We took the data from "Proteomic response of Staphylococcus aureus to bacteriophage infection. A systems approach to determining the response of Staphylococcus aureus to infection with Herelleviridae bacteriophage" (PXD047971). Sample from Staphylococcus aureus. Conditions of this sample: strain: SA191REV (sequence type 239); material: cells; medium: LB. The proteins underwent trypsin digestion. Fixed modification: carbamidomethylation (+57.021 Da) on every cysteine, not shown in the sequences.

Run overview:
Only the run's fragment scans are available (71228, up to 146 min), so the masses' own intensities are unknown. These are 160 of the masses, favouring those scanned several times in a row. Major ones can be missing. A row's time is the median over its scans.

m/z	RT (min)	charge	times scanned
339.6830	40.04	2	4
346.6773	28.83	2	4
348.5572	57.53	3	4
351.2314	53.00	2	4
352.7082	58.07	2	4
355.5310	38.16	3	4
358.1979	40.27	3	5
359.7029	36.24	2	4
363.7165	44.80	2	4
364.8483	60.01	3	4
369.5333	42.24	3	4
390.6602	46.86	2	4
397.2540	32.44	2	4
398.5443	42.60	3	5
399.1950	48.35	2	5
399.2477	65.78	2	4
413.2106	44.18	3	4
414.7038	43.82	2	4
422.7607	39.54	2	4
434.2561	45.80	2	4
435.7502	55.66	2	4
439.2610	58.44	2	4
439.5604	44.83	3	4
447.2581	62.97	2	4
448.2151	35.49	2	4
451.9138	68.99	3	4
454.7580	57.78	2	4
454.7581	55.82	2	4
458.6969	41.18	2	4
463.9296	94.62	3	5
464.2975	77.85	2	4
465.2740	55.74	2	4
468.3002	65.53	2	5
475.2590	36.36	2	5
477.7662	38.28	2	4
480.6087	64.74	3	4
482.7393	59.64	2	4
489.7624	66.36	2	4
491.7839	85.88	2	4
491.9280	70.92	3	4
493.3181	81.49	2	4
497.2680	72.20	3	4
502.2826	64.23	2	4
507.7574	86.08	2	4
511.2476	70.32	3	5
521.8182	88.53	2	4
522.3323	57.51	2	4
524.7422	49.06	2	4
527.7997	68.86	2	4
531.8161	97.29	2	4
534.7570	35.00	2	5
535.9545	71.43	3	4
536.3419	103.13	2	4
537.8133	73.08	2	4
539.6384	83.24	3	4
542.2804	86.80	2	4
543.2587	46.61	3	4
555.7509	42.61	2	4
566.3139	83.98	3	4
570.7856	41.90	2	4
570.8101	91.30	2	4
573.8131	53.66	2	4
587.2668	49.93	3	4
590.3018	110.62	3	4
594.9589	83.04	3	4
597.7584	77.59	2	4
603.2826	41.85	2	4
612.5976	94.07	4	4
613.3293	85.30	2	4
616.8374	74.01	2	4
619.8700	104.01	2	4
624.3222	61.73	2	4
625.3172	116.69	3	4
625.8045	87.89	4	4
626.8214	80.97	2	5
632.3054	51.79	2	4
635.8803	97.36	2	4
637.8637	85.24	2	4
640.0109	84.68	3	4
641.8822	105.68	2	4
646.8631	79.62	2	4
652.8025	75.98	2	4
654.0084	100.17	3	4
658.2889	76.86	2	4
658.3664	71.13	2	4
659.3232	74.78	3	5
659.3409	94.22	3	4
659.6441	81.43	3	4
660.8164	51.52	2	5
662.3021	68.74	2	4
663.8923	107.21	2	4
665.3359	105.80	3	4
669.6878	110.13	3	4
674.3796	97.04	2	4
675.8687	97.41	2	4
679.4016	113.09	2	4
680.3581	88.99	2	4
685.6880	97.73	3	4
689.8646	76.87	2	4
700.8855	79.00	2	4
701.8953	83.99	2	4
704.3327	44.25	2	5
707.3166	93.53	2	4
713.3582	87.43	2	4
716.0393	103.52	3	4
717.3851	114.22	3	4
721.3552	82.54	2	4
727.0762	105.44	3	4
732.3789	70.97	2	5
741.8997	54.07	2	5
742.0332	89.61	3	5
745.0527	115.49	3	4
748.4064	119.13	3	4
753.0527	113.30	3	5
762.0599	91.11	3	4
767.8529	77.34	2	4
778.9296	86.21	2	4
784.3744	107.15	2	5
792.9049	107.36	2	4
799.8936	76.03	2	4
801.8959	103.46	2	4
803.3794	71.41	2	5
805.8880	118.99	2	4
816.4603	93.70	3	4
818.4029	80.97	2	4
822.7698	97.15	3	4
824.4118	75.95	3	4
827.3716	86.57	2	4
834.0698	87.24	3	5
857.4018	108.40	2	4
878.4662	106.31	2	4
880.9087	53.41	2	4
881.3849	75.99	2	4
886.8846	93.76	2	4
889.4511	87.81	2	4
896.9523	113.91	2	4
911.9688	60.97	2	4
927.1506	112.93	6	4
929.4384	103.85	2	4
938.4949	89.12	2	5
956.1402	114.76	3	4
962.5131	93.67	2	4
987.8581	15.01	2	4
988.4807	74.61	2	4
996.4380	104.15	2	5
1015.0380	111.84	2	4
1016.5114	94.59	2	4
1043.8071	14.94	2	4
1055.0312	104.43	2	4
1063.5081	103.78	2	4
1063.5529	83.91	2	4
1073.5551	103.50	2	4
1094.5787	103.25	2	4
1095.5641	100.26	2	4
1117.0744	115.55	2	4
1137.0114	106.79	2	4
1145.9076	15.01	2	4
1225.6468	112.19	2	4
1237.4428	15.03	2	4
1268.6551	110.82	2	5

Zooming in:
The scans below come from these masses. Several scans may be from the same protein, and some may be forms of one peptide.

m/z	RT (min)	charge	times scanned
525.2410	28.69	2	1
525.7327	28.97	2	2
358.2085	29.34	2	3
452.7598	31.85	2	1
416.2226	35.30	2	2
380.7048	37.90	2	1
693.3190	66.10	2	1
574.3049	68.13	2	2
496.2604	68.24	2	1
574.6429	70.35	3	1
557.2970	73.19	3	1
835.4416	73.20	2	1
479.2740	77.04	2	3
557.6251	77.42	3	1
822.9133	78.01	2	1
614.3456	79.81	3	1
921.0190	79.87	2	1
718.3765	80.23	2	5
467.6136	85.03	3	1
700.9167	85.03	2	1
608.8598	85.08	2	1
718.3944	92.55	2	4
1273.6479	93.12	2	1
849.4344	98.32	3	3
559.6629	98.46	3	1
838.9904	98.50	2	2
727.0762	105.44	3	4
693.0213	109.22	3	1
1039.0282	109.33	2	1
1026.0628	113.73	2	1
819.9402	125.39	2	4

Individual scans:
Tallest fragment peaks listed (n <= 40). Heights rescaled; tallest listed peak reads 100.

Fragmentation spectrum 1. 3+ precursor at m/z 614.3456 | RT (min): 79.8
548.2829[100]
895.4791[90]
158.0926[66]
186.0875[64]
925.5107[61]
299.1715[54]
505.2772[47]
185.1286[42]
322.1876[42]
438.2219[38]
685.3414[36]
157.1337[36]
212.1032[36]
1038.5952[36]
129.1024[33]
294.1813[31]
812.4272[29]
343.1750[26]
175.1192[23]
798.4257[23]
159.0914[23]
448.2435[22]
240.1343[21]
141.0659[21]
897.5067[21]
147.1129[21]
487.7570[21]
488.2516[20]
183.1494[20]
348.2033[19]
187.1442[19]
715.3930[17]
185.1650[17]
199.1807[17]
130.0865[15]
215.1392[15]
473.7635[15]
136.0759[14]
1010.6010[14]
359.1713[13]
Match: NAIIATGSRPIEIPNFK
ID confidence: good, 90%
Alternatives: none
Protein: Dihydrolipoyl dehydrogenase (pdhD, P0A0E8)
Fragment matches:
a2	158.0926
b2	186.0875
b3	299.1715
y4	505.2772
y1-H2O	129.1024
y2	294.1813
y1	147.1129
y4-NH3	488.2516
y13++	715.3930
y1-NH3	130.0865
internal-PNF	359.1713
Another precursor seems to contribute: LAFPLHPEFR (2+, m/z 613.84): y1 175.1192, b2 185.1286, y2 322.1876, y4 548.2829, y5 685.3414, y6 798.4257, y7 895.4791

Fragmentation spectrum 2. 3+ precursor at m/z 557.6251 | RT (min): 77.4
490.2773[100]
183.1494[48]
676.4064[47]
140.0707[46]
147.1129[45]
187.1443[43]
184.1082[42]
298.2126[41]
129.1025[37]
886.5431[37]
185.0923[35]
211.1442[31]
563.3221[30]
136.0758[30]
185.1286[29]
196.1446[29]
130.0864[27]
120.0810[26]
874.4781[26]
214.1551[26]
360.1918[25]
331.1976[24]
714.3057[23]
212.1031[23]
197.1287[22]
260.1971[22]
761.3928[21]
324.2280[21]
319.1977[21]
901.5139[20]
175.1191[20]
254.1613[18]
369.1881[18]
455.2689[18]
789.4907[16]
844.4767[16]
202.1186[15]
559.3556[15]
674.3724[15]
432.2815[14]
Match: RPN[Deamidated]TDELGLEELGVK
ID confidence: good, 85%
Alternatives: none
Protein: Dihydrolipoyl dehydrogenase (pdhD, P0A0E8)
Fragment matches:
y1	147.1129
y1-H2O	129.1025
y1-NH3	130.0864
b6	714.3057
b2	254.1613
b3	369.1881
y8	844.4767
y6	674.3724

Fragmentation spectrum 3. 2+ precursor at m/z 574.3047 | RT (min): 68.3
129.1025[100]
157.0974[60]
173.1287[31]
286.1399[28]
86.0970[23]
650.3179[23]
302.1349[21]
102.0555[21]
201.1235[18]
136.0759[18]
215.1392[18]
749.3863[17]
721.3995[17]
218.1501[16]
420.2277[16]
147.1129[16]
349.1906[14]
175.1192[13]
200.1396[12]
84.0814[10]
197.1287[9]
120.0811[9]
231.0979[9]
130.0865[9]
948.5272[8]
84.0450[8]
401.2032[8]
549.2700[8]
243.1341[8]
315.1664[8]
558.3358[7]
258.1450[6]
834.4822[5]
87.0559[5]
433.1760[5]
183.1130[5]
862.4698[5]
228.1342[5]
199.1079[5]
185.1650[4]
Match: GVEIVTEAMAK
ID confidence: firm, 99%
Alternatives: none
Protein: Dihydrolipoyl dehydrogenase (pdhD, P0A0E8)
Fragment matches:
a2	129.1025
b2	157.0974
b3	286.1399
imm. L/I	86.0970
y6	650.3179
internal-TEA	302.1349
imm. E	102.0555
y2-NH3	201.1235
internal-EI-CO	215.1392
y7	749.3863
y2	218.1501
y4	420.2277
y1	147.1129
y3	349.1906
y2-H2O	200.1396
imm. K-NH3	84.0814
internal-TE	231.0979
y1-NH3	130.0865
imm. E-H2O	84.0450
internal-VTEA	401.2032
y5	549.2700
internal-EI	243.1341
a3	258.1450
internal-TEAM	433.1760
y8	862.4698

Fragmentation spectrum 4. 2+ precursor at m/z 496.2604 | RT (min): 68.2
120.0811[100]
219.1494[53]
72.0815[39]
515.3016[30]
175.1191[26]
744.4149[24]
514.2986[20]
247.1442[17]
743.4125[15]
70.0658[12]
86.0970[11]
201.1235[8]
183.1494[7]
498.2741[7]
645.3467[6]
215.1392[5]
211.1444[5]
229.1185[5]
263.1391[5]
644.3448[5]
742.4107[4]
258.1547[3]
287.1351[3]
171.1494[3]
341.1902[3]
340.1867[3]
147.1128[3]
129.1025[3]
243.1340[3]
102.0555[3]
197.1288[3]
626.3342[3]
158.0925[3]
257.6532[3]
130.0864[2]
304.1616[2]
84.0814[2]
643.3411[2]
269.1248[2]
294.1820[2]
Match: EIVTEAMAK
ID confidence: speculative, 20%
Alternatives: ELPGVYDAK (speculative, 5%); QFAGRAGER (speculative, 5%)
Protein: Dihydrolipoyl dehydrogenase (pdhD, P0A0E8), if the peptide is right
Fragment matches (best match):
imm. V	72.0815
imm. L/I	86.0970
y2-NH3	201.1235
a2	215.1392
y1	147.1128
y1-H2O	129.1025
b2	243.1340
a1	102.0555
y1-NH3	130.0864
imm. K-NH3	84.0814
b6	643.3411

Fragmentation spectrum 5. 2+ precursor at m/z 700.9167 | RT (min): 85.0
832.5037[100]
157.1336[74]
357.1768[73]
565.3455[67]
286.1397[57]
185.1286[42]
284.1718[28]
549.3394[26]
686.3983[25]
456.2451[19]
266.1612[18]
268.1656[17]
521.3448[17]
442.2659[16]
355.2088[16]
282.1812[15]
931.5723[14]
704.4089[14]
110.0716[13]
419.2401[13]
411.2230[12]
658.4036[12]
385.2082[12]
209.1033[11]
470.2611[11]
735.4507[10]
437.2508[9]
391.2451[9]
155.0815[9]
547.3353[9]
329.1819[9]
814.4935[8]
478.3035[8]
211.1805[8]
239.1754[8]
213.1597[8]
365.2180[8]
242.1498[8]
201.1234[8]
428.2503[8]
Match: AIGDIVPGLPLAHK
ID confidence: firm, 99%
Alternatives: none
Protein: Dihydrolipoyl dehydrogenase (pdhD, P0A0E8)
Fragment matches:
y8	832.5037
a2	157.1336
b4	357.1768
y5	565.3455
internal-IGD	286.1397
b2	185.1286
y2	284.1718
internal-PGLPLA	549.3394
y2-H2O	266.1612
internal-PGL	268.1656
a5	442.2659
y3	355.2088
internal-PLA	282.1812
y9	931.5723
imm. H	110.0716
internal-PLAH	419.2401
internal-GDIV	385.2082
internal-AH	209.1033
b5	470.2611
y7	735.4507
internal-PG	155.0815
a4	329.1819
internal-PGLPL	478.3035
internal-IV	213.1597
internal-PGLP	365.2180
b3	242.1498

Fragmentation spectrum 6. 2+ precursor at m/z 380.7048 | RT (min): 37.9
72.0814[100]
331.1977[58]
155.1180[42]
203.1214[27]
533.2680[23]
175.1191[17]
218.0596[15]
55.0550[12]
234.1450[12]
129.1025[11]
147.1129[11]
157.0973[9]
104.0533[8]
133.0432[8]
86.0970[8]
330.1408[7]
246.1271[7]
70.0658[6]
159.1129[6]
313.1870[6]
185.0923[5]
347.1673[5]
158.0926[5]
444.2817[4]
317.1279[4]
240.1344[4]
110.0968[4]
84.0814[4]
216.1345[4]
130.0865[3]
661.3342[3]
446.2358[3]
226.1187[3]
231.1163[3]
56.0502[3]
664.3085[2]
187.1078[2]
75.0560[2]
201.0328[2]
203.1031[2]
Match: VGCIPSK
ID confidence: firm, 99%
Alternatives: none
Protein: Dihydrolipoyl dehydrogenase (pdhD, P0A0E8)
Fragment matches:
imm. V	72.0814
y3	331.1977
internal-GC	218.0596
y2	234.1450
a2	129.1025
y1	147.1129
b2	157.0973
imm. C(cam)	133.0432
imm. L/I	86.0970
imm. P	70.0658
y3-H2O	313.1870
internal-PS	185.0923
y4	444.2817
b3	317.1279
imm. K-NH3	84.0814
y2-H2O	216.1345
y1-NH3	130.0865
y6	661.3342

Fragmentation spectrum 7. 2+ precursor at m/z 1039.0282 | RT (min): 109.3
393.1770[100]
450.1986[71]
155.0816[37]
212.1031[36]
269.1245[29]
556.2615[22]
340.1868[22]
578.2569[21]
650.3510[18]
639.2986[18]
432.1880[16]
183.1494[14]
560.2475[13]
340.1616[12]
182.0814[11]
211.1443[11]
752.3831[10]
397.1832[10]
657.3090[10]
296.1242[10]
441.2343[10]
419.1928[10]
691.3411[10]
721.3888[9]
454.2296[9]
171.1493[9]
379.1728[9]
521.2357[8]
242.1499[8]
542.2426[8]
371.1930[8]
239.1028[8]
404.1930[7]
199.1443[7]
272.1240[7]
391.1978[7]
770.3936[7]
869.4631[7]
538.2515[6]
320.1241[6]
Match: VVGDFPIETDTIVIGAGPGGY
ID confidence: firm, 99%
Alternatives: none
Protein: Dihydrolipoyl dehydrogenase (pdhD, P0A0E8)
Fragment matches:
y4	393.1770
y5	450.1986
internal-GP	155.0816
internal-GPG	212.1031
internal-GPGG	269.1245
internal-PIETD	556.2615
internal-PIE	340.1868
y7	578.2569
internal-PI-CO	183.1494
y1	182.0814
internal-PI	211.1443
internal-PIETDT	657.3090
y3	296.1242
internal-PIET	441.2343
internal-VGDF	419.1928
y8	691.3411
a2	171.1493
y6	521.2357
internal-IGA	242.1499
b4	371.1930
y2	239.1028
b2	199.1443
internal-VGD	272.1240
internal-GDF	320.1241

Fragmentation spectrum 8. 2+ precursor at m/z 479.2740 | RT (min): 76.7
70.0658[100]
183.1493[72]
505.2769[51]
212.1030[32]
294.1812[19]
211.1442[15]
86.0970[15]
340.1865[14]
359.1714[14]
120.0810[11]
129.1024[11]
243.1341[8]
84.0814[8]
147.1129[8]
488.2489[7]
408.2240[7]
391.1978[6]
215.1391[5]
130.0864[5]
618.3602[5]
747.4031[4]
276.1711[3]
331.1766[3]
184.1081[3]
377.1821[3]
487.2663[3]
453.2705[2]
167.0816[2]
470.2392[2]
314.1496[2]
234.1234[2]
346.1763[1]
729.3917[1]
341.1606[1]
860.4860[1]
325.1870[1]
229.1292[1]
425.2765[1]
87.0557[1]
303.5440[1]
Compared with scan 1, this peptide measures about 883.48 Da lighter. Recurring here: scan 1's y1, y2 and y4.
Match: PIEIPNFK
ID confidence: firm, 99%
Alternatives: none
Protein: Dihydrolipoyl dehydrogenase (pdhD, P0A0E8)
Fragment matches:
imm. P	70.0658
a2	183.1493
y4	505.2769
internal-PN	212.1030
y2	294.1812
b2	211.1442
imm. L/I	86.0970
b3	340.1865
internal-PNF	359.1714
imm. F	120.0810
y1-H2O	129.1024
internal-IE	243.1341
imm. K-NH3	84.0814
y1	147.1129
y4-NH3	488.2489
y3	408.2240
y3-NH3	391.1978
internal-IE-CO	215.1391
y1-NH3	130.0864
y5	618.3602
y6	747.4031
y2-H2O	276.1711
internal-PN-CO	184.1081
y4-H2O	487.2663
b4	453.2705
y6-H2O	729.3917
y7	860.4860
internal-IPN	325.1870
a4	425.2765
imm. N	87.0557

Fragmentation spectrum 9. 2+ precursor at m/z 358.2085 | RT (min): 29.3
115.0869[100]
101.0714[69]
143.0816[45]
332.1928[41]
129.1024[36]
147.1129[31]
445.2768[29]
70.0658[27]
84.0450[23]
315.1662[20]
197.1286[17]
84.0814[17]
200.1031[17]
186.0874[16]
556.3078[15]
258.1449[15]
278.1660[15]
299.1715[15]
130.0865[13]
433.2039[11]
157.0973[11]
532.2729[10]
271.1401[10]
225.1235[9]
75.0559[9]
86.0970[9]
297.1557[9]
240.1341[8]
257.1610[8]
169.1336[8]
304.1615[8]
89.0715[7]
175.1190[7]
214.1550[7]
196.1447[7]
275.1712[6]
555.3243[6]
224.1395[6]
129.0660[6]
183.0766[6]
Match: AAQLGQK
ID confidence: firm, 99%
Alternatives: none
Protein: Dihydrolipoyl dehydrogenase (pdhD, P0A0E8)
Fragment matches:
a2	115.0869
imm. Q	101.0714
b2	143.0816
y3	332.1928
y1-H2O	129.1024
y1	147.1129
y4	445.2768
imm. Q-NH3	84.0450
y3-NH3	315.1662
imm. K-NH3	84.0814
internal-AQ	200.1031
internal-GQ	186.0874
y5-NH3	556.3078
y2-NH3	258.1449
internal-QLG	299.1715
y1-NH3	130.0865
b3	271.1401
imm. L/I	86.0970
y2-H2O	257.1610
y2	275.1712

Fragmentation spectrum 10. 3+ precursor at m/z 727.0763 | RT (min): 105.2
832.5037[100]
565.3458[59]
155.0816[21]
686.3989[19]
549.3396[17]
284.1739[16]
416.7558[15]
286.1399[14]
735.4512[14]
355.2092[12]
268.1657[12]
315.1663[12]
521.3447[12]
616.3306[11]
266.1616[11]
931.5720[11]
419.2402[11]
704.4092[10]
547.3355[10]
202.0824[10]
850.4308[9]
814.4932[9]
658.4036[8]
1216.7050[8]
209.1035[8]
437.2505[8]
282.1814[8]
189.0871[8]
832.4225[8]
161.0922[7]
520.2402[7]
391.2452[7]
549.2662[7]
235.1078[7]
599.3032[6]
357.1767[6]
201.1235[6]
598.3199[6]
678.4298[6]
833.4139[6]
Relative to scan 5, the neutral mass is about 778.39 Da heavier. Recurring here: scan 5's y2, y3, y5, y7, y8 and y9.
Match: TSISNIYAIGDIVPGLPLAHK
ID confidence: firm, 99%
Alternatives: none
Protein: Dihydrolipoyl dehydrogenase (pdhD, P0A0E8)
Fragment matches:
y8	832.5037
y5	565.3458
internal-PG	155.0816
internal-PGLPLA	549.3396
y2	284.1739
y8++	416.7558
internal-IGD	286.1399
y7	735.4512
y3	355.2092
internal-PGL	268.1657
internal-ISN	315.1663
b6	616.3306
y2-H2O	266.1616
y9	931.5720
internal-PLAH	419.2402
internal-SN	202.0824
b8	850.4308
y12	1216.7050
internal-AH	209.1035
internal-PLA	282.1814
b2	189.0871
b8-H2O	832.4225
a2	161.0922
internal-YA	235.1078
b6-NH3	599.3032
internal-AIGD	357.1767
internal-SI	201.1235
b6-H2O	598.3199
y6	678.4298

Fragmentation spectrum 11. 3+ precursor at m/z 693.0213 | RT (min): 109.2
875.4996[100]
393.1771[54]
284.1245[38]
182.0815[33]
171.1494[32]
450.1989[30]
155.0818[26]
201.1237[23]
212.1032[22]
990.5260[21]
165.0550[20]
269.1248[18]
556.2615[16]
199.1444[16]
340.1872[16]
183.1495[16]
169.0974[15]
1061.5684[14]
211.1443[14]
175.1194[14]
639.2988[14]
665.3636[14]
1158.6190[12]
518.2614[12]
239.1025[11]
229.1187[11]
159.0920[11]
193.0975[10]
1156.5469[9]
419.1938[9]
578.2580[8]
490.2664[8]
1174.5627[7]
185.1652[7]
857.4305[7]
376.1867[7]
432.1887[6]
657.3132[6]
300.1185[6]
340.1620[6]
Same neutral mass as scan 7, at another charge and at about the same time. Recurring here: scan 7's b2, y1, y2, y4, y5 and y7.
Match: VVGDFPIETDTIVIGAGPGGY
ID confidence: good, 90%
Alternatives: none
Protein: Dihydrolipoyl dehydrogenase (pdhD, P0A0E8)
Fragment matches:
y4	393.1771
y1	182.0815
a2	171.1494
y5	450.1989
internal-GPG	212.1032
internal-GPGG	269.1248
internal-PIETD	556.2615
b2	199.1444
internal-PIE	340.1872
b5	518.2614
y2	239.1025
b11-H2O	1156.5469
internal-VGDF	419.1938
y7	578.2580
a5	490.2664
b11	1174.5627
internal-PIETDT	657.3132

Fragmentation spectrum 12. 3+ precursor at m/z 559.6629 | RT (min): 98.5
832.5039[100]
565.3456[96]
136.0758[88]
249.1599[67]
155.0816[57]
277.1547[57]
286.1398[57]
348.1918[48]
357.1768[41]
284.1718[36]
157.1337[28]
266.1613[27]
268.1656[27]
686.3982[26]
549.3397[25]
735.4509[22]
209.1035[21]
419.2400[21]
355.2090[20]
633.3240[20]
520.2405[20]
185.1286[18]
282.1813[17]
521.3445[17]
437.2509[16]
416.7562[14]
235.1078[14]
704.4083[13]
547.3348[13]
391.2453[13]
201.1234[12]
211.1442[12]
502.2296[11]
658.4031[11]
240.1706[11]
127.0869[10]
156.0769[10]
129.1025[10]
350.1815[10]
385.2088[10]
Relative to scan 5, the neutral mass is about 276.15 Da heavier. Shared peaks include scan 5's y2, y3, y5, y7 and y8. Shifted by that mass: that scan's b4 to 633.3240 (b6 here).
Match: IYAIGDIVPGLPLAHK
ID confidence: firm, 99%
Alternatives: none
Protein: Dihydrolipoyl dehydrogenase (pdhD, P0A0E8)
Fragment matches:
y8	832.5039
y5	565.3456
imm. Y	136.0758
a2	249.1599
internal-PG	155.0816
b2	277.1547
internal-IGD	286.1398
b3	348.1918
internal-AIGD	357.1768
y2	284.1718
internal-AI-CO	157.1337
y2-H2O	266.1613
internal-PGL	268.1656
internal-PGLPLA	549.3397
y7	735.4509
internal-AH	209.1035
internal-PLAH	419.2400
y3	355.2090
b6	633.3240
internal-AI	185.1286
internal-PLA	282.1813
y8++	416.7562
internal-YA	235.1078
internal-LP	211.1442
internal-PG-CO	127.0869
y1-H2O	129.1025
internal-GDIV	385.2088

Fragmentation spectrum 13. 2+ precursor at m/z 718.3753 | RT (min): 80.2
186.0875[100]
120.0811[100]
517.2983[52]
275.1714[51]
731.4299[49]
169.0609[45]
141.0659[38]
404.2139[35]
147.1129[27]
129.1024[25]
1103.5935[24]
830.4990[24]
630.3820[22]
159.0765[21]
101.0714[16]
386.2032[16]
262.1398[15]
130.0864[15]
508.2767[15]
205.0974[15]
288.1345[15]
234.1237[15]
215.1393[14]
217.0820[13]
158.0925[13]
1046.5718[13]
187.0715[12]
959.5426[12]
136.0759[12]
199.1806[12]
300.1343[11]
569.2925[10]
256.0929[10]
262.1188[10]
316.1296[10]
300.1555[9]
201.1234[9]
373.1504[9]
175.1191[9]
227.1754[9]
Match: ANFGSEVTILEGAK
ID confidence: firm, 99%
Alternatives: none
Protein: Dihydrolipoyl dehydrogenase (pdhD, P0A0E8)
Fragment matches:
b2	186.0875
imm. F	120.0811
y5	517.2983
y3	275.1714
y7	731.4299
b2-NH3	169.0609
y4	404.2139
y1	147.1129
y1-H2O	129.1024
y11	1103.5935
y8	830.4990
y6	630.3820
internal-EG-CO	159.0765
y4-H2O	386.2032
y1-NH3	130.0864
internal-FG	205.0974
internal-NF-CO	234.1237
internal-TI	215.1393
internal-SE	217.0820
a2	158.0925
y10	1046.5718
internal-EG	187.0715
y9	959.5426
internal-IL-CO	199.1806
internal-NF	262.1188
b3-NH3	316.1296
internal-LEG	300.1555
y2-NH3	201.1234
b4-NH3	373.1504
internal-IL	227.1754

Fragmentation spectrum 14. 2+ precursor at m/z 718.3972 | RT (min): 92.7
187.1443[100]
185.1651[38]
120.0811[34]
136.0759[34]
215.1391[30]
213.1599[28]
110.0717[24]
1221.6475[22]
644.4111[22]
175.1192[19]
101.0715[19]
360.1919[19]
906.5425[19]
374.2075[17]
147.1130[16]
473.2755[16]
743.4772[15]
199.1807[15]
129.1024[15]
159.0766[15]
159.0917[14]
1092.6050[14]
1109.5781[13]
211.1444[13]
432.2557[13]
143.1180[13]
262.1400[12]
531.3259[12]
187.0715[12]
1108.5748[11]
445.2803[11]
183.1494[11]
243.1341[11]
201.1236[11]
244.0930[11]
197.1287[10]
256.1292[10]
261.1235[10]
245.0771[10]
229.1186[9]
Match: TIEADYVLVTVGR
ID confidence: good, 90%
Alternatives: none
Protein: Dihydrolipoyl dehydrogenase (pdhD, P0A0E8)
Fragment matches:
a2	187.1443
internal-VL-CO	185.1651
imm. Y	136.0759
b2	215.1391
internal-VL	213.1599
y11	1221.6475
y6	644.4111
y1	175.1192
y8	906.5425
y7	743.4772
internal-AD-CO	159.0766
y10	1092.6050
y4	432.2557
y5	531.3259
internal-AD	187.0715
internal-IE	243.1341
internal-VT	201.1236
b2-H2O	197.1287

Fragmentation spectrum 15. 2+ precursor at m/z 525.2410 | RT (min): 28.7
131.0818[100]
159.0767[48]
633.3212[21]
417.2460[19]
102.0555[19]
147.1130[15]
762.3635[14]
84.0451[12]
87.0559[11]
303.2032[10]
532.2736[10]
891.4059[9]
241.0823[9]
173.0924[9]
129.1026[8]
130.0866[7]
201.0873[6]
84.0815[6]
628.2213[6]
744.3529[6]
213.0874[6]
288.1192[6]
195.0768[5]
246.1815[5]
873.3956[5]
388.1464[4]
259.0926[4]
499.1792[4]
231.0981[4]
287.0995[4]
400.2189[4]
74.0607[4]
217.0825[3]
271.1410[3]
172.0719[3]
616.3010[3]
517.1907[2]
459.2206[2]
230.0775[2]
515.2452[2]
Match: SAEETDNGVK
ID confidence: firm, 99%
Alternatives: none
Protein: Dihydrolipoyl dehydrogenase (pdhD, P0A0E8)
Fragment matches:
a2	131.0818
b2	159.0767
y6	633.3212
y4	417.2460
imm. E	102.0555
y1	147.1130
y7	762.3635
imm. E-H2O	84.0451
imm. N	87.0559
y3	303.2032
y5	532.2736
y8	891.4059
internal-EE-H2O	241.0823
internal-AE-CO	173.0924
y1-H2O	129.1026
y1-NH3	130.0866
internal-AE	201.0873
imm. K-NH3	84.0815
y7-H2O	744.3529
internal-ET-H2O	213.0874
b3	288.1192
y2	246.1815
y8-H2O	873.3956
internal-TDNG	388.1464
internal-EE	259.0926
internal-ET	231.0981
internal-DNG	287.0995
y4-NH3	400.2189
imm. T	74.0607
internal-TD	217.0825
internal-NGV	271.1410
internal-NG	172.0719
internal-DN	230.0775
y5-NH3	515.2452

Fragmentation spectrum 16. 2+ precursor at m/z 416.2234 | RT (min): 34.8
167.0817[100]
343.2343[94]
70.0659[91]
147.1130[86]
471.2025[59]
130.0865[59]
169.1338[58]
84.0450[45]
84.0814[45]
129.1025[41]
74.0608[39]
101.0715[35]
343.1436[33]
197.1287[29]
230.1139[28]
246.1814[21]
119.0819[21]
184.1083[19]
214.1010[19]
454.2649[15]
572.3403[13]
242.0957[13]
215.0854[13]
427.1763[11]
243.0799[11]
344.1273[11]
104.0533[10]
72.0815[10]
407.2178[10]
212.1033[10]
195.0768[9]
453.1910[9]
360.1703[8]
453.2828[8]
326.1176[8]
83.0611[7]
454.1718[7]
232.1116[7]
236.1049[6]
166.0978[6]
Match: QMTQPVK
ID confidence: firm, 99%
Alternatives: none
Protein: Dihydrolipoyl dehydrogenase (pdhD, P0A0E8)
Fragment matches:
y3	343.2343
imm. P	70.0659
y1	147.1130
b4-H2O	471.2025
y1-NH3	130.0865
internal-PV-CO	169.1338
imm. Q-NH3	84.0450
imm. K-NH3	84.0814
y1-H2O	129.1025
imm. T	74.0608
a1	101.0715
b3-H2O	343.1436
internal-PV	197.1287
internal-TQ	230.1139
y2	246.1814
y4-NH3	454.2649
y5	572.3403
b2-H2O	242.0957
b2-NH3	243.0799
b3-NH3	344.1273
imm. M	104.0533
imm. V	72.0815
prec-H2O++	407.2178
internal-TQ-H2O	212.1033
y4-H2O	453.2828
a2	232.1116

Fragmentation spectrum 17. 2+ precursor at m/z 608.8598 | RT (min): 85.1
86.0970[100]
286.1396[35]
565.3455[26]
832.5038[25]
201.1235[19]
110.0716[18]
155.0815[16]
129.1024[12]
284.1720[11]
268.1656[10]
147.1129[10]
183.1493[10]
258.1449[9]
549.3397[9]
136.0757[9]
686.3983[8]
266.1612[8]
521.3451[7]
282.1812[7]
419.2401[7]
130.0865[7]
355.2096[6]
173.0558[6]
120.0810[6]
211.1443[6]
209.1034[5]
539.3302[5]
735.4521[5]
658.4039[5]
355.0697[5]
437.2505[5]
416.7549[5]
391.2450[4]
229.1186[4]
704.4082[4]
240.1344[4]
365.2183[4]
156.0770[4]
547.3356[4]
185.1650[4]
Relative to scan 5, the neutral mass is about 184.11 Da lighter. Recurring here: that scan's y2, y3, y5, y7 and y8. Shifted by that mass: scan 5's b5 to 286.1396 (b3 here).
Match: GDIVPGLPLAHK
ID confidence: good, 90%
Alternatives: none
Protein: Dihydrolipoyl dehydrogenase (pdhD, P0A0E8)
Fragment matches:
imm. L/I	86.0970
b3	286.1396
y5	565.3455
y8	832.5038
internal-DI-CO	201.1235
imm. H	110.0716
internal-PG	155.0815
y1-H2O	129.1024
y2	284.1720
internal-PGL	268.1656
y1	147.1129
internal-LP-CO	183.1493
a3	258.1449
internal-PGLPLA	549.3397
y2-H2O	266.1612
internal-PLA	282.1812
internal-PLAH	419.2401
y1-NH3	130.0865
y3	355.2096
b2	173.0558
internal-LP	211.1443
internal-AH	209.1034
y7	735.4521
y8++	416.7549
internal-DI	229.1186
internal-PGLP	365.2183

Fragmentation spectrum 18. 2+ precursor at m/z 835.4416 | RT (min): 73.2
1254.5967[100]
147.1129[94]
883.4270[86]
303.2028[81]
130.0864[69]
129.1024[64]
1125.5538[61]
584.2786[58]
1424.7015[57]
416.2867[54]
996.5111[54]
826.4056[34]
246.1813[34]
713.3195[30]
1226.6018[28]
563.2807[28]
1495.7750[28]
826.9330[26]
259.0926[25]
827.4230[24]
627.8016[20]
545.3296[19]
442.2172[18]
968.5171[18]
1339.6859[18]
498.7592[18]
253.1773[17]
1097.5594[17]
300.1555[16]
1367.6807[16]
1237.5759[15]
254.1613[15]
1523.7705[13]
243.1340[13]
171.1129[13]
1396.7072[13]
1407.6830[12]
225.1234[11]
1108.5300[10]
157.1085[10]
Relative to scan 2, the neutral mass is about 0.98 Da lighter. Recurring here: scan 2's b2 and y1. Moved by the same mass: that scan's b6 to 713.3195.
Match: RPNTDELGLEELGVK
ID confidence: firm, 99%
Alternatives: none
Protein: Dihydrolipoyl dehydrogenase (pdhD, P0A0E8)
Fragment matches:
b11	1254.5967
y1	147.1129
b8	883.4270
y3	303.2028
y1-NH3	130.0864
y1-H2O	129.1024
b10	1125.5538
b5	584.2786
b13	1424.7015
y4	416.2867
b9	996.5111
b7	826.4056
y2	246.1813
b6	713.3195
a11	1226.6018
b10++	563.2807
y14-H2O	1495.7750
prec-NH3++	826.9330
internal-EE	259.0926
b11++	627.8016
y5	545.3296
b8++	442.2172
a9	968.5171
a12	1339.6859
b9++	498.7592
a10	1097.5594
internal-ELG	300.1555
b12	1367.6807
b11-NH3	1237.5759
b2	254.1613
b14	1523.7705
internal-EL	243.1340
internal-LG	171.1129
a13	1396.7072
b13-NH3	1407.6830
internal-EL-H2O	225.1234
b10-NH3	1108.5300

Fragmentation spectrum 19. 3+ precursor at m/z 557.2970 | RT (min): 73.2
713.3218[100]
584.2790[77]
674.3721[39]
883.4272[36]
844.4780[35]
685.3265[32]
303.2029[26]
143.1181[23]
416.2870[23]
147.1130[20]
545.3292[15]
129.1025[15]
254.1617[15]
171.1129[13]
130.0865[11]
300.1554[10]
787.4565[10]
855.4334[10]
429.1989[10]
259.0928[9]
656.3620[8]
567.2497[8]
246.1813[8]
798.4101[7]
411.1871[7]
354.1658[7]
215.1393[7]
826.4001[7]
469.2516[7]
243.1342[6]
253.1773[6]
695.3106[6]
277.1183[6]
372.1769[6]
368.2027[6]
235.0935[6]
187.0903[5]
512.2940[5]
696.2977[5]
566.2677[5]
Same neutral mass as scan 18, in a different charge state and at about the same time. The peaks in common include scan 18's b6, b7, b8, y1, y2, y3, y4 and y5.
Match: RPNTDELGLEELGVK
ID confidence: firm, 99%
Alternatives: none
Protein: Dihydrolipoyl dehydrogenase (pdhD, P0A0E8)
Fragment matches:
b6	713.3218
b5	584.2790
y6	674.3721
b8	883.4272
y8	844.4780
a6	685.3265
y3	303.2029
internal-LG-CO	143.1181
y4	416.2870
y1	147.1130
y5	545.3292
y1-H2O	129.1025
b2	254.1617
internal-LG	171.1129
y1-NH3	130.0865
internal-ELG	300.1554
y7	787.4565
a8	855.4334
internal-GLEE	429.1989
internal-EE	259.0928
y6-H2O	656.3620
b5-NH3	567.2497
y2	246.1813
a7	798.4101
internal-LEE-H2O	354.1658
internal-EL-CO	215.1393
b7	826.4001
b4	469.2516
internal-EL	243.1342
b6-H2O	695.3106
internal-LEE	372.1769
b3	368.2027
b6-NH3	696.2977
b5-H2O	566.2677

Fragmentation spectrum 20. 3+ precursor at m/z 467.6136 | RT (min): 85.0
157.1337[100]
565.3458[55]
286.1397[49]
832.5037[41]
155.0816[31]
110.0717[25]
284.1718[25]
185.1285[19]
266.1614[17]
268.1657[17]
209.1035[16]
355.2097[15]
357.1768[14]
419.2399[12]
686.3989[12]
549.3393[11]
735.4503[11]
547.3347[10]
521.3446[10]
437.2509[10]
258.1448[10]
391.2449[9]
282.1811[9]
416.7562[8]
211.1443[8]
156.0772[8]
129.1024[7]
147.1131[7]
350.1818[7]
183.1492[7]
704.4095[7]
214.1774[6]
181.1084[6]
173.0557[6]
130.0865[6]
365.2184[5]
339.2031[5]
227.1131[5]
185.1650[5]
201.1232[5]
Same neutral mass as scan 5, at another charge and at about the same time. Shared peaks include scan 5's b2, b4, y2, y3, y5, y7 and y8.
Match: AIGDIVPGLPLAHK
ID confidence: firm, 99%
Alternatives: none
Protein: Dihydrolipoyl dehydrogenase (pdhD, P0A0E8)
Fragment matches:
a2	157.1337
y5	565.3458
internal-IGD	286.1397
y8	832.5037
internal-PG	155.0816
imm. H	110.0717
y2	284.1718
b2	185.1285
y2-H2O	266.1614
internal-PGL	268.1657
internal-AH	209.1035
y3	355.2097
b4	357.1768
internal-PLAH	419.2399
internal-PGLPLA	549.3393
y7	735.4503
internal-PLA	282.1811
y8++	416.7562
internal-LP	211.1443
y1-H2O	129.1024
y1	147.1131
internal-LP-CO	183.1492
internal-AH-CO	181.1084
internal-GD	173.0557
y1-NH3	130.0865
internal-PGLP	365.2184

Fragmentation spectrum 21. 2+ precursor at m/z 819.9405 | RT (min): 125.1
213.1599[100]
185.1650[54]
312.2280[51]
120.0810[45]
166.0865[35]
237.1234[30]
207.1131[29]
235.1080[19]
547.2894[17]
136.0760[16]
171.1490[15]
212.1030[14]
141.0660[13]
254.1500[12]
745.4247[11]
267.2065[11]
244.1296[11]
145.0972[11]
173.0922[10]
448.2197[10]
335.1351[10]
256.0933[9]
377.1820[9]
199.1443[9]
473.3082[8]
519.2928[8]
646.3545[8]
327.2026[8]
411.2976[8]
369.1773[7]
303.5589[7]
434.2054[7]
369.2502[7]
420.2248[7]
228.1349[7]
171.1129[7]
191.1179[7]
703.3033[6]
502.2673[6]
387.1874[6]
Match: LVVVGGGYIGSELGTAF
ID confidence: good, 90%
Alternatives: none
Protein: Dihydrolipoyl dehydrogenase (pdhD, P0A0E8)
Fragment matches:
b2	213.1599
a2	185.1650
b3	312.2280
imm. F	120.0810
y1	166.0865
y2	237.1234
imm. Y	136.0760
internal-VV-CO	171.1490
b8	745.4247
internal-TA-CO	145.0972
internal-TA	173.0922
internal-GGGY	335.1351
y4-H2O	377.1820
internal-VV	199.1443
b4	411.2976
internal-IG	171.1129
internal-IGSE	387.1874

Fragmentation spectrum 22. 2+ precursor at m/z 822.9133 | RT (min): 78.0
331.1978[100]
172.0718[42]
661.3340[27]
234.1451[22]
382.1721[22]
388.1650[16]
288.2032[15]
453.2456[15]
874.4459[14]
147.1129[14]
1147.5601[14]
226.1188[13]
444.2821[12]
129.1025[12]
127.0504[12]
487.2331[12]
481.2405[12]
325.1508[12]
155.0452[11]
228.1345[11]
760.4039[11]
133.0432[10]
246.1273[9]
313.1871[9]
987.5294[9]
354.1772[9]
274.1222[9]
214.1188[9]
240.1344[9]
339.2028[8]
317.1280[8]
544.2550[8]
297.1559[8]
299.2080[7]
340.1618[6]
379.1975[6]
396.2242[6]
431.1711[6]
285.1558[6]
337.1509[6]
Against scan 6, this peptide measures about 884.42 Da heavier. Recurring here: scan 6's y1, y2, y3, y4 and y6.
Match: GNLGGVCLNVGCIPSK
ID confidence: firm, 99%
Alternatives: none
Protein: Dihydrolipoyl dehydrogenase (pdhD, P0A0E8)
Fragment matches:
y3	331.1978
b2	172.0718
y6	661.3340
y2	234.1451
b5-NH3	382.1721
internal-CLN	388.1650
y8	874.4459
y1	147.1129
y10	1147.5601
y4	444.2821
y1-H2O	129.1025
internal-VCLN	487.2331
b6-NH3	481.2405
b4-NH3	325.1508
b2-NH3	155.0452
internal-NL	228.1345
y7	760.4039
imm. C(cam)	133.0432
internal-CL-CO	246.1273
y3-H2O	313.1871
y9	987.5294
internal-CL	274.1222
internal-NV	214.1188
internal-GVC	317.1280
internal-NVGC	431.1711
b3	285.1558

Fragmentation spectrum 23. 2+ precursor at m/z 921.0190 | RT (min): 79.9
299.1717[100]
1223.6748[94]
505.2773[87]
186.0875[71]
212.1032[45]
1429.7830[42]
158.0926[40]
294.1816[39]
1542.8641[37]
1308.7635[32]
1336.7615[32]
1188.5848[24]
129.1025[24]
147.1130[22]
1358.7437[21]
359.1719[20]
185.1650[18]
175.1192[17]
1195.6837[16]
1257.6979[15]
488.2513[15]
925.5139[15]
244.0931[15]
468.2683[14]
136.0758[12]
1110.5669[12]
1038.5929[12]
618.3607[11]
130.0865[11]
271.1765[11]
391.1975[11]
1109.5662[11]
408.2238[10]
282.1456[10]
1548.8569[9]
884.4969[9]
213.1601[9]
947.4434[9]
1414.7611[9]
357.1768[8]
Same neutral mass as scan 1, in a different charge state and at about the same time. The peaks in common include that scan's b2, b3, y1, y2 and y4.
Match: NAIIATGSRPIEIPNFK
ID confidence: firm, 99%
Alternatives: none
Protein: Dihydrolipoyl dehydrogenase (pdhD, P0A0E8)
Fragment matches:
b3	299.1717
b12	1223.6748
y4	505.2773
b2	186.0875
internal-PN	212.1032
y13	1429.7830
a2	158.0926
y2	294.1816
y14	1542.8641
a13	1308.7635
b13	1336.7615
y1-H2O	129.1025
y1	147.1130
y12	1358.7437
internal-PNF	359.1719
a12	1195.6837
y11	1257.6979
y4-NH3	488.2513
y5	618.3607
y1-NH3	130.0865
a3	271.1765
y3-NH3	391.1975
y3	408.2238
b3-NH3	282.1456
b9	884.4969

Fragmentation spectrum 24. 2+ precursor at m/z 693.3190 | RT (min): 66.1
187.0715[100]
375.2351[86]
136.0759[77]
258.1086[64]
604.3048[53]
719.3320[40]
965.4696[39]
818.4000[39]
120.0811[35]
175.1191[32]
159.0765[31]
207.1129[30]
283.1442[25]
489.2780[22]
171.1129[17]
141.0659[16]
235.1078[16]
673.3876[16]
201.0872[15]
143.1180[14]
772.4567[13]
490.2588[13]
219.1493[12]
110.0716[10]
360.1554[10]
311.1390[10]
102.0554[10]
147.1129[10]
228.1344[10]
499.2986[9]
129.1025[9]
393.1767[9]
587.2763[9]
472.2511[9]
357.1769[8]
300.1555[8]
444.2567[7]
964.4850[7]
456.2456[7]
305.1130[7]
Match: GEAYFVDN[Deamidated]NSLR
ID confidence: tentative, 55%
Alternatives: GEAYFVDNN[Deamidated]SLR (tentative, 40%)
Protein: Dihydrolipoyl dehydrogenase (pdhD, P0A0E8)
Fragment matches (best match):
b2	187.0715
y3	375.2351
imm. Y	136.0759
b3	258.1086
y5	604.3048
y6	719.3320
y8	965.4696
y7	818.4000
imm. F	120.0811
y1	175.1191
a2	159.0765
internal-AY-CO	207.1129
internal-YF-CO	283.1442
y4	489.2780
internal-AY	235.1078
internal-EA	201.0872
internal-YF	311.1390
imm. E	102.0554
y5-NH3	587.2763
y4-NH3	472.2511

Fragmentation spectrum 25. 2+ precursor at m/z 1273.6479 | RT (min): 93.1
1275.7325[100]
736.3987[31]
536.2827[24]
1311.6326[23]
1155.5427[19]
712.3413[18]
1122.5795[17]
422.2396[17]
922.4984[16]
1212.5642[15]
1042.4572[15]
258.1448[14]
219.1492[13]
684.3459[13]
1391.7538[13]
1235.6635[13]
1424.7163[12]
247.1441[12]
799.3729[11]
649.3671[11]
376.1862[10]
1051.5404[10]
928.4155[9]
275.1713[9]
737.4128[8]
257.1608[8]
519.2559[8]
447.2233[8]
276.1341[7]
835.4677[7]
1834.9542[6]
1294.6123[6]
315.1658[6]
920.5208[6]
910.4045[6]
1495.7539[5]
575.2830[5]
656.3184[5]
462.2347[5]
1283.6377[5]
Match: FVEAQHSENLGVIAESVSLNFQK
ID confidence: firm, 99%
Alternatives: none
Protein: Dihydrolipoyl dehydrogenase (pdhD, P0A0E8)
Fragment matches:
y6	736.3987
y4	536.2827
b12	1311.6326
b10	1155.5427
b6	712.3413
y10	1122.5795
y3	422.2396
y8	922.4984
b11	1212.5642
b9	1042.4572
y2-NH3	258.1448
a2	219.1492
a6	684.3459
y13	1391.7538
y11	1235.6635
b13	1424.7163
b2	247.1441
b7	799.3729
y5	649.3671
b3	376.1862
y9	1051.5404
b8	928.4155
y2	275.1713
y2-H2O	257.1608
y4-NH3	519.2559
b4	447.2233
internal-FQ	276.1341
y7	835.4677
y17	1834.9542
b12-NH3	1294.6123
internal-SLN	315.1658
b8-H2O	910.4045
b14	1495.7539
b5	575.2830
b12++	656.3184
internal-SLNF	462.2347
a12	1283.6377

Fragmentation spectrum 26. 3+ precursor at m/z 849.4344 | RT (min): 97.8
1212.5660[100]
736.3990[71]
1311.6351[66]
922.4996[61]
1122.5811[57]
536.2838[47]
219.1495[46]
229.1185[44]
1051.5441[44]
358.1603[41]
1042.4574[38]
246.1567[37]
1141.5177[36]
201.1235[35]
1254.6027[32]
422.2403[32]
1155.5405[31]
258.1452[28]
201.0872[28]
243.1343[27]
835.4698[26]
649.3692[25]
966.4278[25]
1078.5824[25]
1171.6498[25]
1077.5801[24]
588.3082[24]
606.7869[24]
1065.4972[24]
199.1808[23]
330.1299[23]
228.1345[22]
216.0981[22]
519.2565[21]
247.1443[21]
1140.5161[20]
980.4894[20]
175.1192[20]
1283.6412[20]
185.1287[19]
Same neutral mass as scan 25, at another charge, but 5 min later. The peaks in common include that scan's y3, y4, y5, y6, y7, y8, y9 and y10.
Match: FVEAQHSENLGVIAESVSLNFQK
ID confidence: firm, 99%
Alternatives: none
Protein: Dihydrolipoyl dehydrogenase (pdhD, P0A0E8)
Fragment matches:
b11	1212.5660
y6	736.3990
b12	1311.6351
y8	922.4996
y10	1122.5811
y4	536.2838
a2	219.1495
internal-VE	229.1185
y9	1051.5441
b9	1042.4574
internal-SL	201.1235
y3	422.2403
b10	1155.5405
y2-NH3	258.1452
internal-EA	201.0872
y7	835.4698
y5	649.3692
b11++	606.7869
internal-NL	228.1345
y4-NH3	519.2565
b2	247.1443
a12	1283.6412
internal-IA	185.1287

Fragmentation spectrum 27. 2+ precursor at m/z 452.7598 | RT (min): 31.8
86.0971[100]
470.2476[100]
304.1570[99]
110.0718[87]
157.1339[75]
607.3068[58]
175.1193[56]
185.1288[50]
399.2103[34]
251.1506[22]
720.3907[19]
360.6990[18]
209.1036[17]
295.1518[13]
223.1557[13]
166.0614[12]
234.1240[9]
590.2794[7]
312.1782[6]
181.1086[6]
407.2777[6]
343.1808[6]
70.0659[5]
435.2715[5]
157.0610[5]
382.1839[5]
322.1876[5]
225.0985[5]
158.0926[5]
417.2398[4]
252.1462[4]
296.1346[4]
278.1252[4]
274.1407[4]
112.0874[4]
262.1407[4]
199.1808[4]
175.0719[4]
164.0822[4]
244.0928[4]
Match: ALLHASHR
ID confidence: firm, 99%
Alternatives: none
Protein: Dihydrolipoyl dehydrogenase (pdhD, P0A0E8)
Fragment matches:
imm. L/I	86.0971
y4	470.2476
y5++	304.1570
imm. H	110.0718
a2	157.1339
y5	607.3068
y1	175.1193
b2	185.1288
y3	399.2103
internal-LH	251.1506
y6	720.3907
y6++	360.6990
internal-HA	209.1036
y2-NH3	295.1518
internal-LH-CO	223.1557
y5-NH3	590.2794
y2	312.1782
internal-HA-CO	181.1086
a4	407.2777
b4	435.2715
y3-NH3	382.1839
internal-LHA	322.1876
internal-SH	225.0985
y1-NH3	158.0926
y7++	417.2398
internal-HAS	296.1346
internal-HAS-H2O	278.1252
imm. R-NH3	112.0874

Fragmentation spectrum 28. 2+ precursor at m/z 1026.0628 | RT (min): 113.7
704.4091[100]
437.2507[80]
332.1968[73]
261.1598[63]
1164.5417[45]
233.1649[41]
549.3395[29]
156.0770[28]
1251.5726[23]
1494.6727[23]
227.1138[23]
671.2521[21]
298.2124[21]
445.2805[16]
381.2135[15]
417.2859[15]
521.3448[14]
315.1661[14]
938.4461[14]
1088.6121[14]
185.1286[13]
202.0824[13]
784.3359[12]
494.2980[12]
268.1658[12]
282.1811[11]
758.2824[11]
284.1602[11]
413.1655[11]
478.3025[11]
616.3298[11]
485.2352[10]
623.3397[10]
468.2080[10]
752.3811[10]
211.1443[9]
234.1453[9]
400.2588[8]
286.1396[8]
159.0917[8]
Compared with scan 10, this peptide measures about 128.10 Da lighter. The peaks in common include that scan's b6. Shifted by that mass: that scan's y2 to 156.0770 (y1 here), y3 to 227.1138 (y2 here), y5 to 437.2507 (y4 here), y8 to 704.4091 (y7 here), y12 to 1088.6121 (y11 here).
Match: TSISNIYAIGDIVPGLPLAH
ID confidence: good, 90%
Alternatives: none
Protein: Dihydrolipoyl dehydrogenase (pdhD, P0A0E8)
Fragment matches:
y7	704.4091
y4	437.2507
internal-PGLPLA	549.3395
y1	156.0770
y2	227.1138
internal-ISN	315.1661
y11	1088.6121
internal-PGL	268.1658
internal-PLA	282.1811
b3-H2O	284.1602
internal-PGLPL	478.3025
b6	616.3298
b5-H2O	485.2352
internal-IGD	286.1396

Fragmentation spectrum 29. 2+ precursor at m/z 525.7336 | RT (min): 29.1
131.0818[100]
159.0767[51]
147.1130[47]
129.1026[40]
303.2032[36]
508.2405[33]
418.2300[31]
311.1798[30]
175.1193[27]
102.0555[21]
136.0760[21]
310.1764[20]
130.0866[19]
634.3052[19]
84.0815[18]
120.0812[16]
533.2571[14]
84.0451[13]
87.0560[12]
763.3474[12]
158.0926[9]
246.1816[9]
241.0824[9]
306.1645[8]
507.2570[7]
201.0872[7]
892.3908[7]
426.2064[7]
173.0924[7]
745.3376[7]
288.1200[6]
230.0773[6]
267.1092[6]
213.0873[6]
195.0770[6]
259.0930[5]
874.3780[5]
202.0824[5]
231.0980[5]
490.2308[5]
Relative to scan 15, the neutral mass is about 0.99 Da heavier. Recurring here: scan 15's b2, b3, y1, y2 and y3. Shifted by that mass: that scan's y4 to 418.2300, y5 to 533.2571, y6 to 634.3052, y7 to 763.3474, y8 to 892.3908.
Match: SAEETDN[Deamidated]GVK
ID confidence: firm, 99%
Alternatives: none
Protein: Dihydrolipoyl dehydrogenase (pdhD, P0A0E8)
Fragment matches:
a2	131.0818
b2	159.0767
y1	147.1130
y1-H2O	129.1026
y3	303.2032
y4	418.2300
imm. E	102.0555
y1-NH3	130.0866
y6	634.3052
imm. K-NH3	84.0815
y5	533.2571
imm. E-H2O	84.0451
y7	763.3474
y2	246.1816
internal-EE-H2O	241.0824
internal-AE	201.0872
y8	892.3908
internal-AE-CO	173.0924
y7-H2O	745.3376
b3	288.1200
internal-ET-H2O	213.0873
internal-EE	259.0930
y8-H2O	874.3780
internal-ET	231.0980

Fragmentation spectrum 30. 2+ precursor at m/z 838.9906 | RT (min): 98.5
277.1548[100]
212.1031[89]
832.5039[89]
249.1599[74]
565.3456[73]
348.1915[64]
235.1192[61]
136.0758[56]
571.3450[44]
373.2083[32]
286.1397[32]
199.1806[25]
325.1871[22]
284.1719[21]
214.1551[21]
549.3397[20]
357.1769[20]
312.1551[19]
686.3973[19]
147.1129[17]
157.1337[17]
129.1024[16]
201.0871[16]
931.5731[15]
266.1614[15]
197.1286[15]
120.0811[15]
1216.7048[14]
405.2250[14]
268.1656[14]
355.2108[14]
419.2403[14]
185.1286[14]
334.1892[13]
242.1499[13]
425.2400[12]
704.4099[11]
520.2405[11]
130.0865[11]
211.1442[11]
Same neutral mass as scan 12, at another charge and at about the same time. Shared peaks include scan 12's b2, b3, y2, y3, y5 and y8.
Match: IYAIGDIVPGLPLAHK
ID confidence: firm, 99%
Alternatives: none
Protein: Dihydrolipoyl dehydrogenase (pdhD, P0A0E8)
Fragment matches:
b2	277.1548
y8	832.5039
a2	249.1599
y5	565.3456
b3	348.1915
imm. Y	136.0758
y11-H2O++	571.3450
internal-IGD	286.1397
y2	284.1719
internal-PGLPLA	549.3397
internal-AIGD	357.1769
y1	147.1129
internal-AI-CO	157.1337
y1-H2O	129.1024
y9	931.5731
y2-H2O	266.1614
internal-VP	197.1286
y12	1216.7048
internal-PGL	268.1656
y3	355.2108
internal-PLAH	419.2403
internal-AI	185.1286
internal-AIG	242.1499
internal-DIVP	425.2400
y1-NH3	130.0865
internal-LP	211.1442

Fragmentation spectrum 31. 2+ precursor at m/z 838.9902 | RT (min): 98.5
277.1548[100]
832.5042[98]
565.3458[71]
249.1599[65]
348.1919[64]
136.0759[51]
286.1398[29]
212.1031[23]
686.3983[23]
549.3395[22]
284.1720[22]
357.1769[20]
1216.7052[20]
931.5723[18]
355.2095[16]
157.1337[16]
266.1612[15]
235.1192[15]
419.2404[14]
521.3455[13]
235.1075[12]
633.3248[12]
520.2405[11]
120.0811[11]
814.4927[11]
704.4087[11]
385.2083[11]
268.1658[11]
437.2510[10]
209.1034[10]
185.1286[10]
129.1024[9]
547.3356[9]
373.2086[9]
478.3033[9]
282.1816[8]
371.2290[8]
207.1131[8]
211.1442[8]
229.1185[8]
Same precursor as scan 30 and at about the same time. Recurring here: that scan's b2, b3, y2, y3, y5, y8, y9 and y12.
Match: IYAIGDIVPGLPLAHK
ID confidence: firm, 99%
Alternatives: none
Protein: Dihydrolipoyl dehydrogenase (pdhD, P0A0E8)
Fragment matches:
b2	277.1548
y8	832.5042
y5	565.3458
a2	249.1599
b3	348.1919
imm. Y	136.0759
internal-IGD	286.1398
internal-PGLPLA	549.3395
y2	284.1720
internal-AIGD	357.1769
y12	1216.7052
y9	931.5723
y3	355.2095
internal-AI-CO	157.1337
y2-H2O	266.1612
internal-PLAH	419.2404
internal-YA	235.1075
b6	633.3248
internal-GDIV	385.2083
internal-PGL	268.1658
internal-AH	209.1034
internal-AI	185.1286
y1-H2O	129.1024
internal-PGLPL	478.3033
internal-PLA	282.1816
internal-YA-CO	207.1131
internal-LP	211.1442
internal-DI	229.1185

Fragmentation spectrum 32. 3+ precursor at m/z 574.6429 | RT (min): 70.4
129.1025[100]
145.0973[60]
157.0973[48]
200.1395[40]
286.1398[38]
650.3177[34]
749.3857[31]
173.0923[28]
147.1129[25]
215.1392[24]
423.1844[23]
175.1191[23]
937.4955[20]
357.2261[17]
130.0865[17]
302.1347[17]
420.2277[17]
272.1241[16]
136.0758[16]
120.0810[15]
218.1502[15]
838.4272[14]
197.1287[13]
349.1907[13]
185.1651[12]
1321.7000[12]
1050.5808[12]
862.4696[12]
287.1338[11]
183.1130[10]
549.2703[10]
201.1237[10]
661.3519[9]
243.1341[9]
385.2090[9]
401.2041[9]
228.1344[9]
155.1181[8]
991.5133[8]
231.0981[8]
Match: GMKEKGVEIVTEAMAK isolated at M+1
ID confidence: good, 90%
Alternatives: none
Protein: Dihydrolipoyl dehydrogenase (pdhD, P0A0E8)
Fragment matches:
y1-H2O	129.1025
y2-H2O	200.1395
internal-GVE	286.1398
y6	650.3177
y7	749.3857
y1	147.1129
y1-NH3	130.0865
internal-TEA	302.1347
y4	420.2277
y2	218.1502
y3	349.1907
y8	862.4696
y5	549.2703
y2-NH3	201.1237
internal-VTEA	401.2041
y9	991.5133

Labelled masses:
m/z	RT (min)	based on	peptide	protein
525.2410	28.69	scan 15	SAEETDNGVK	pdhD
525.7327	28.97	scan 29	SAEETDN[Deamidated]GVK	pdhD
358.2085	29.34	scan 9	AAQLGQK	pdhD
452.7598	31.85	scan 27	ALLHASHR	pdhD
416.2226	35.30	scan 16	QMTQPVK	pdhD
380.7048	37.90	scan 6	VGCIPSK	pdhD
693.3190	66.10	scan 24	GEAYFVDN[Deamidated]NSLR (site uncertain)	pdhD
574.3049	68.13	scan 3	GVEIVTEAMAK	pdhD
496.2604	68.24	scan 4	EIVTEAMAK (only a guess)	pdhD, if the peptide is right
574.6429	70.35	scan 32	GMKEKGVEIVTEAMAK isolated at M+1	pdhD
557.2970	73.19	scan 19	RPNTDELGLEELGVK	pdhD
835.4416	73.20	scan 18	RPNTDELGLEELGVK	pdhD
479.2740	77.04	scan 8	PIEIPNFK	pdhD
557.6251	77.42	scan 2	RPN[Deamidated]TDELGLEELGVK	pdhD
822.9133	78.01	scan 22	GNLGGVCLNVGCIPSK	pdhD
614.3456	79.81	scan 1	NAIIATGSRPIEIPNFK	pdhD
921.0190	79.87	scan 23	NAIIATGSRPIEIPNFK	pdhD
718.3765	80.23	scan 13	ANFGSEVTILEGAK	pdhD
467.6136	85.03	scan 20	AIGDIVPGLPLAHK	pdhD
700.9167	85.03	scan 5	AIGDIVPGLPLAHK	pdhD
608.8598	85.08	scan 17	GDIVPGLPLAHK	pdhD
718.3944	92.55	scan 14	TIEADYVLVTVGR	pdhD
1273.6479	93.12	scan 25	FVEAQHSENLGVIAESVSLNFQK	pdhD
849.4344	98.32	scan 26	FVEAQHSENLGVIAESVSLNFQK	pdhD
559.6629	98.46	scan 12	IYAIGDIVPGLPLAHK	pdhD
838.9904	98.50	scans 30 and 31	IYAIGDIVPGLPLAHK	pdhD
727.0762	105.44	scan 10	TSISNIYAIGDIVPGLPLAHK	pdhD
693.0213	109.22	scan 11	VVGDFPIETDTIVIGAGPGGY	pdhD
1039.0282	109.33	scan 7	VVGDFPIETDTIVIGAGPGGY	pdhD
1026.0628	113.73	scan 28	TSISNIYAIGDIVPGLPLAH	pdhD
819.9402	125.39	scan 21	LVVVGGGYIGSELGTAF	pdhD

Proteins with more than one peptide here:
- Scans 1, 2, 3, 5, 6, 7, 8, 9, 10, 11, 12, 13, 14, 15, 16, 17, 18, 19, 20, 21, 22, 23, 24, 25, 26, 27, 28, 29, 30, 31 and 32: 22 peptides of Dihydrolipoyl dehydrogenase (pdhD, P0A0E8). These scans cover residues 2-22, 28-34, 41-87, 117-128, 142-158, 179-209, 218-224, 226-251, 262-289 and 304-324 of its 468 residues. Scan 4 may belong here too.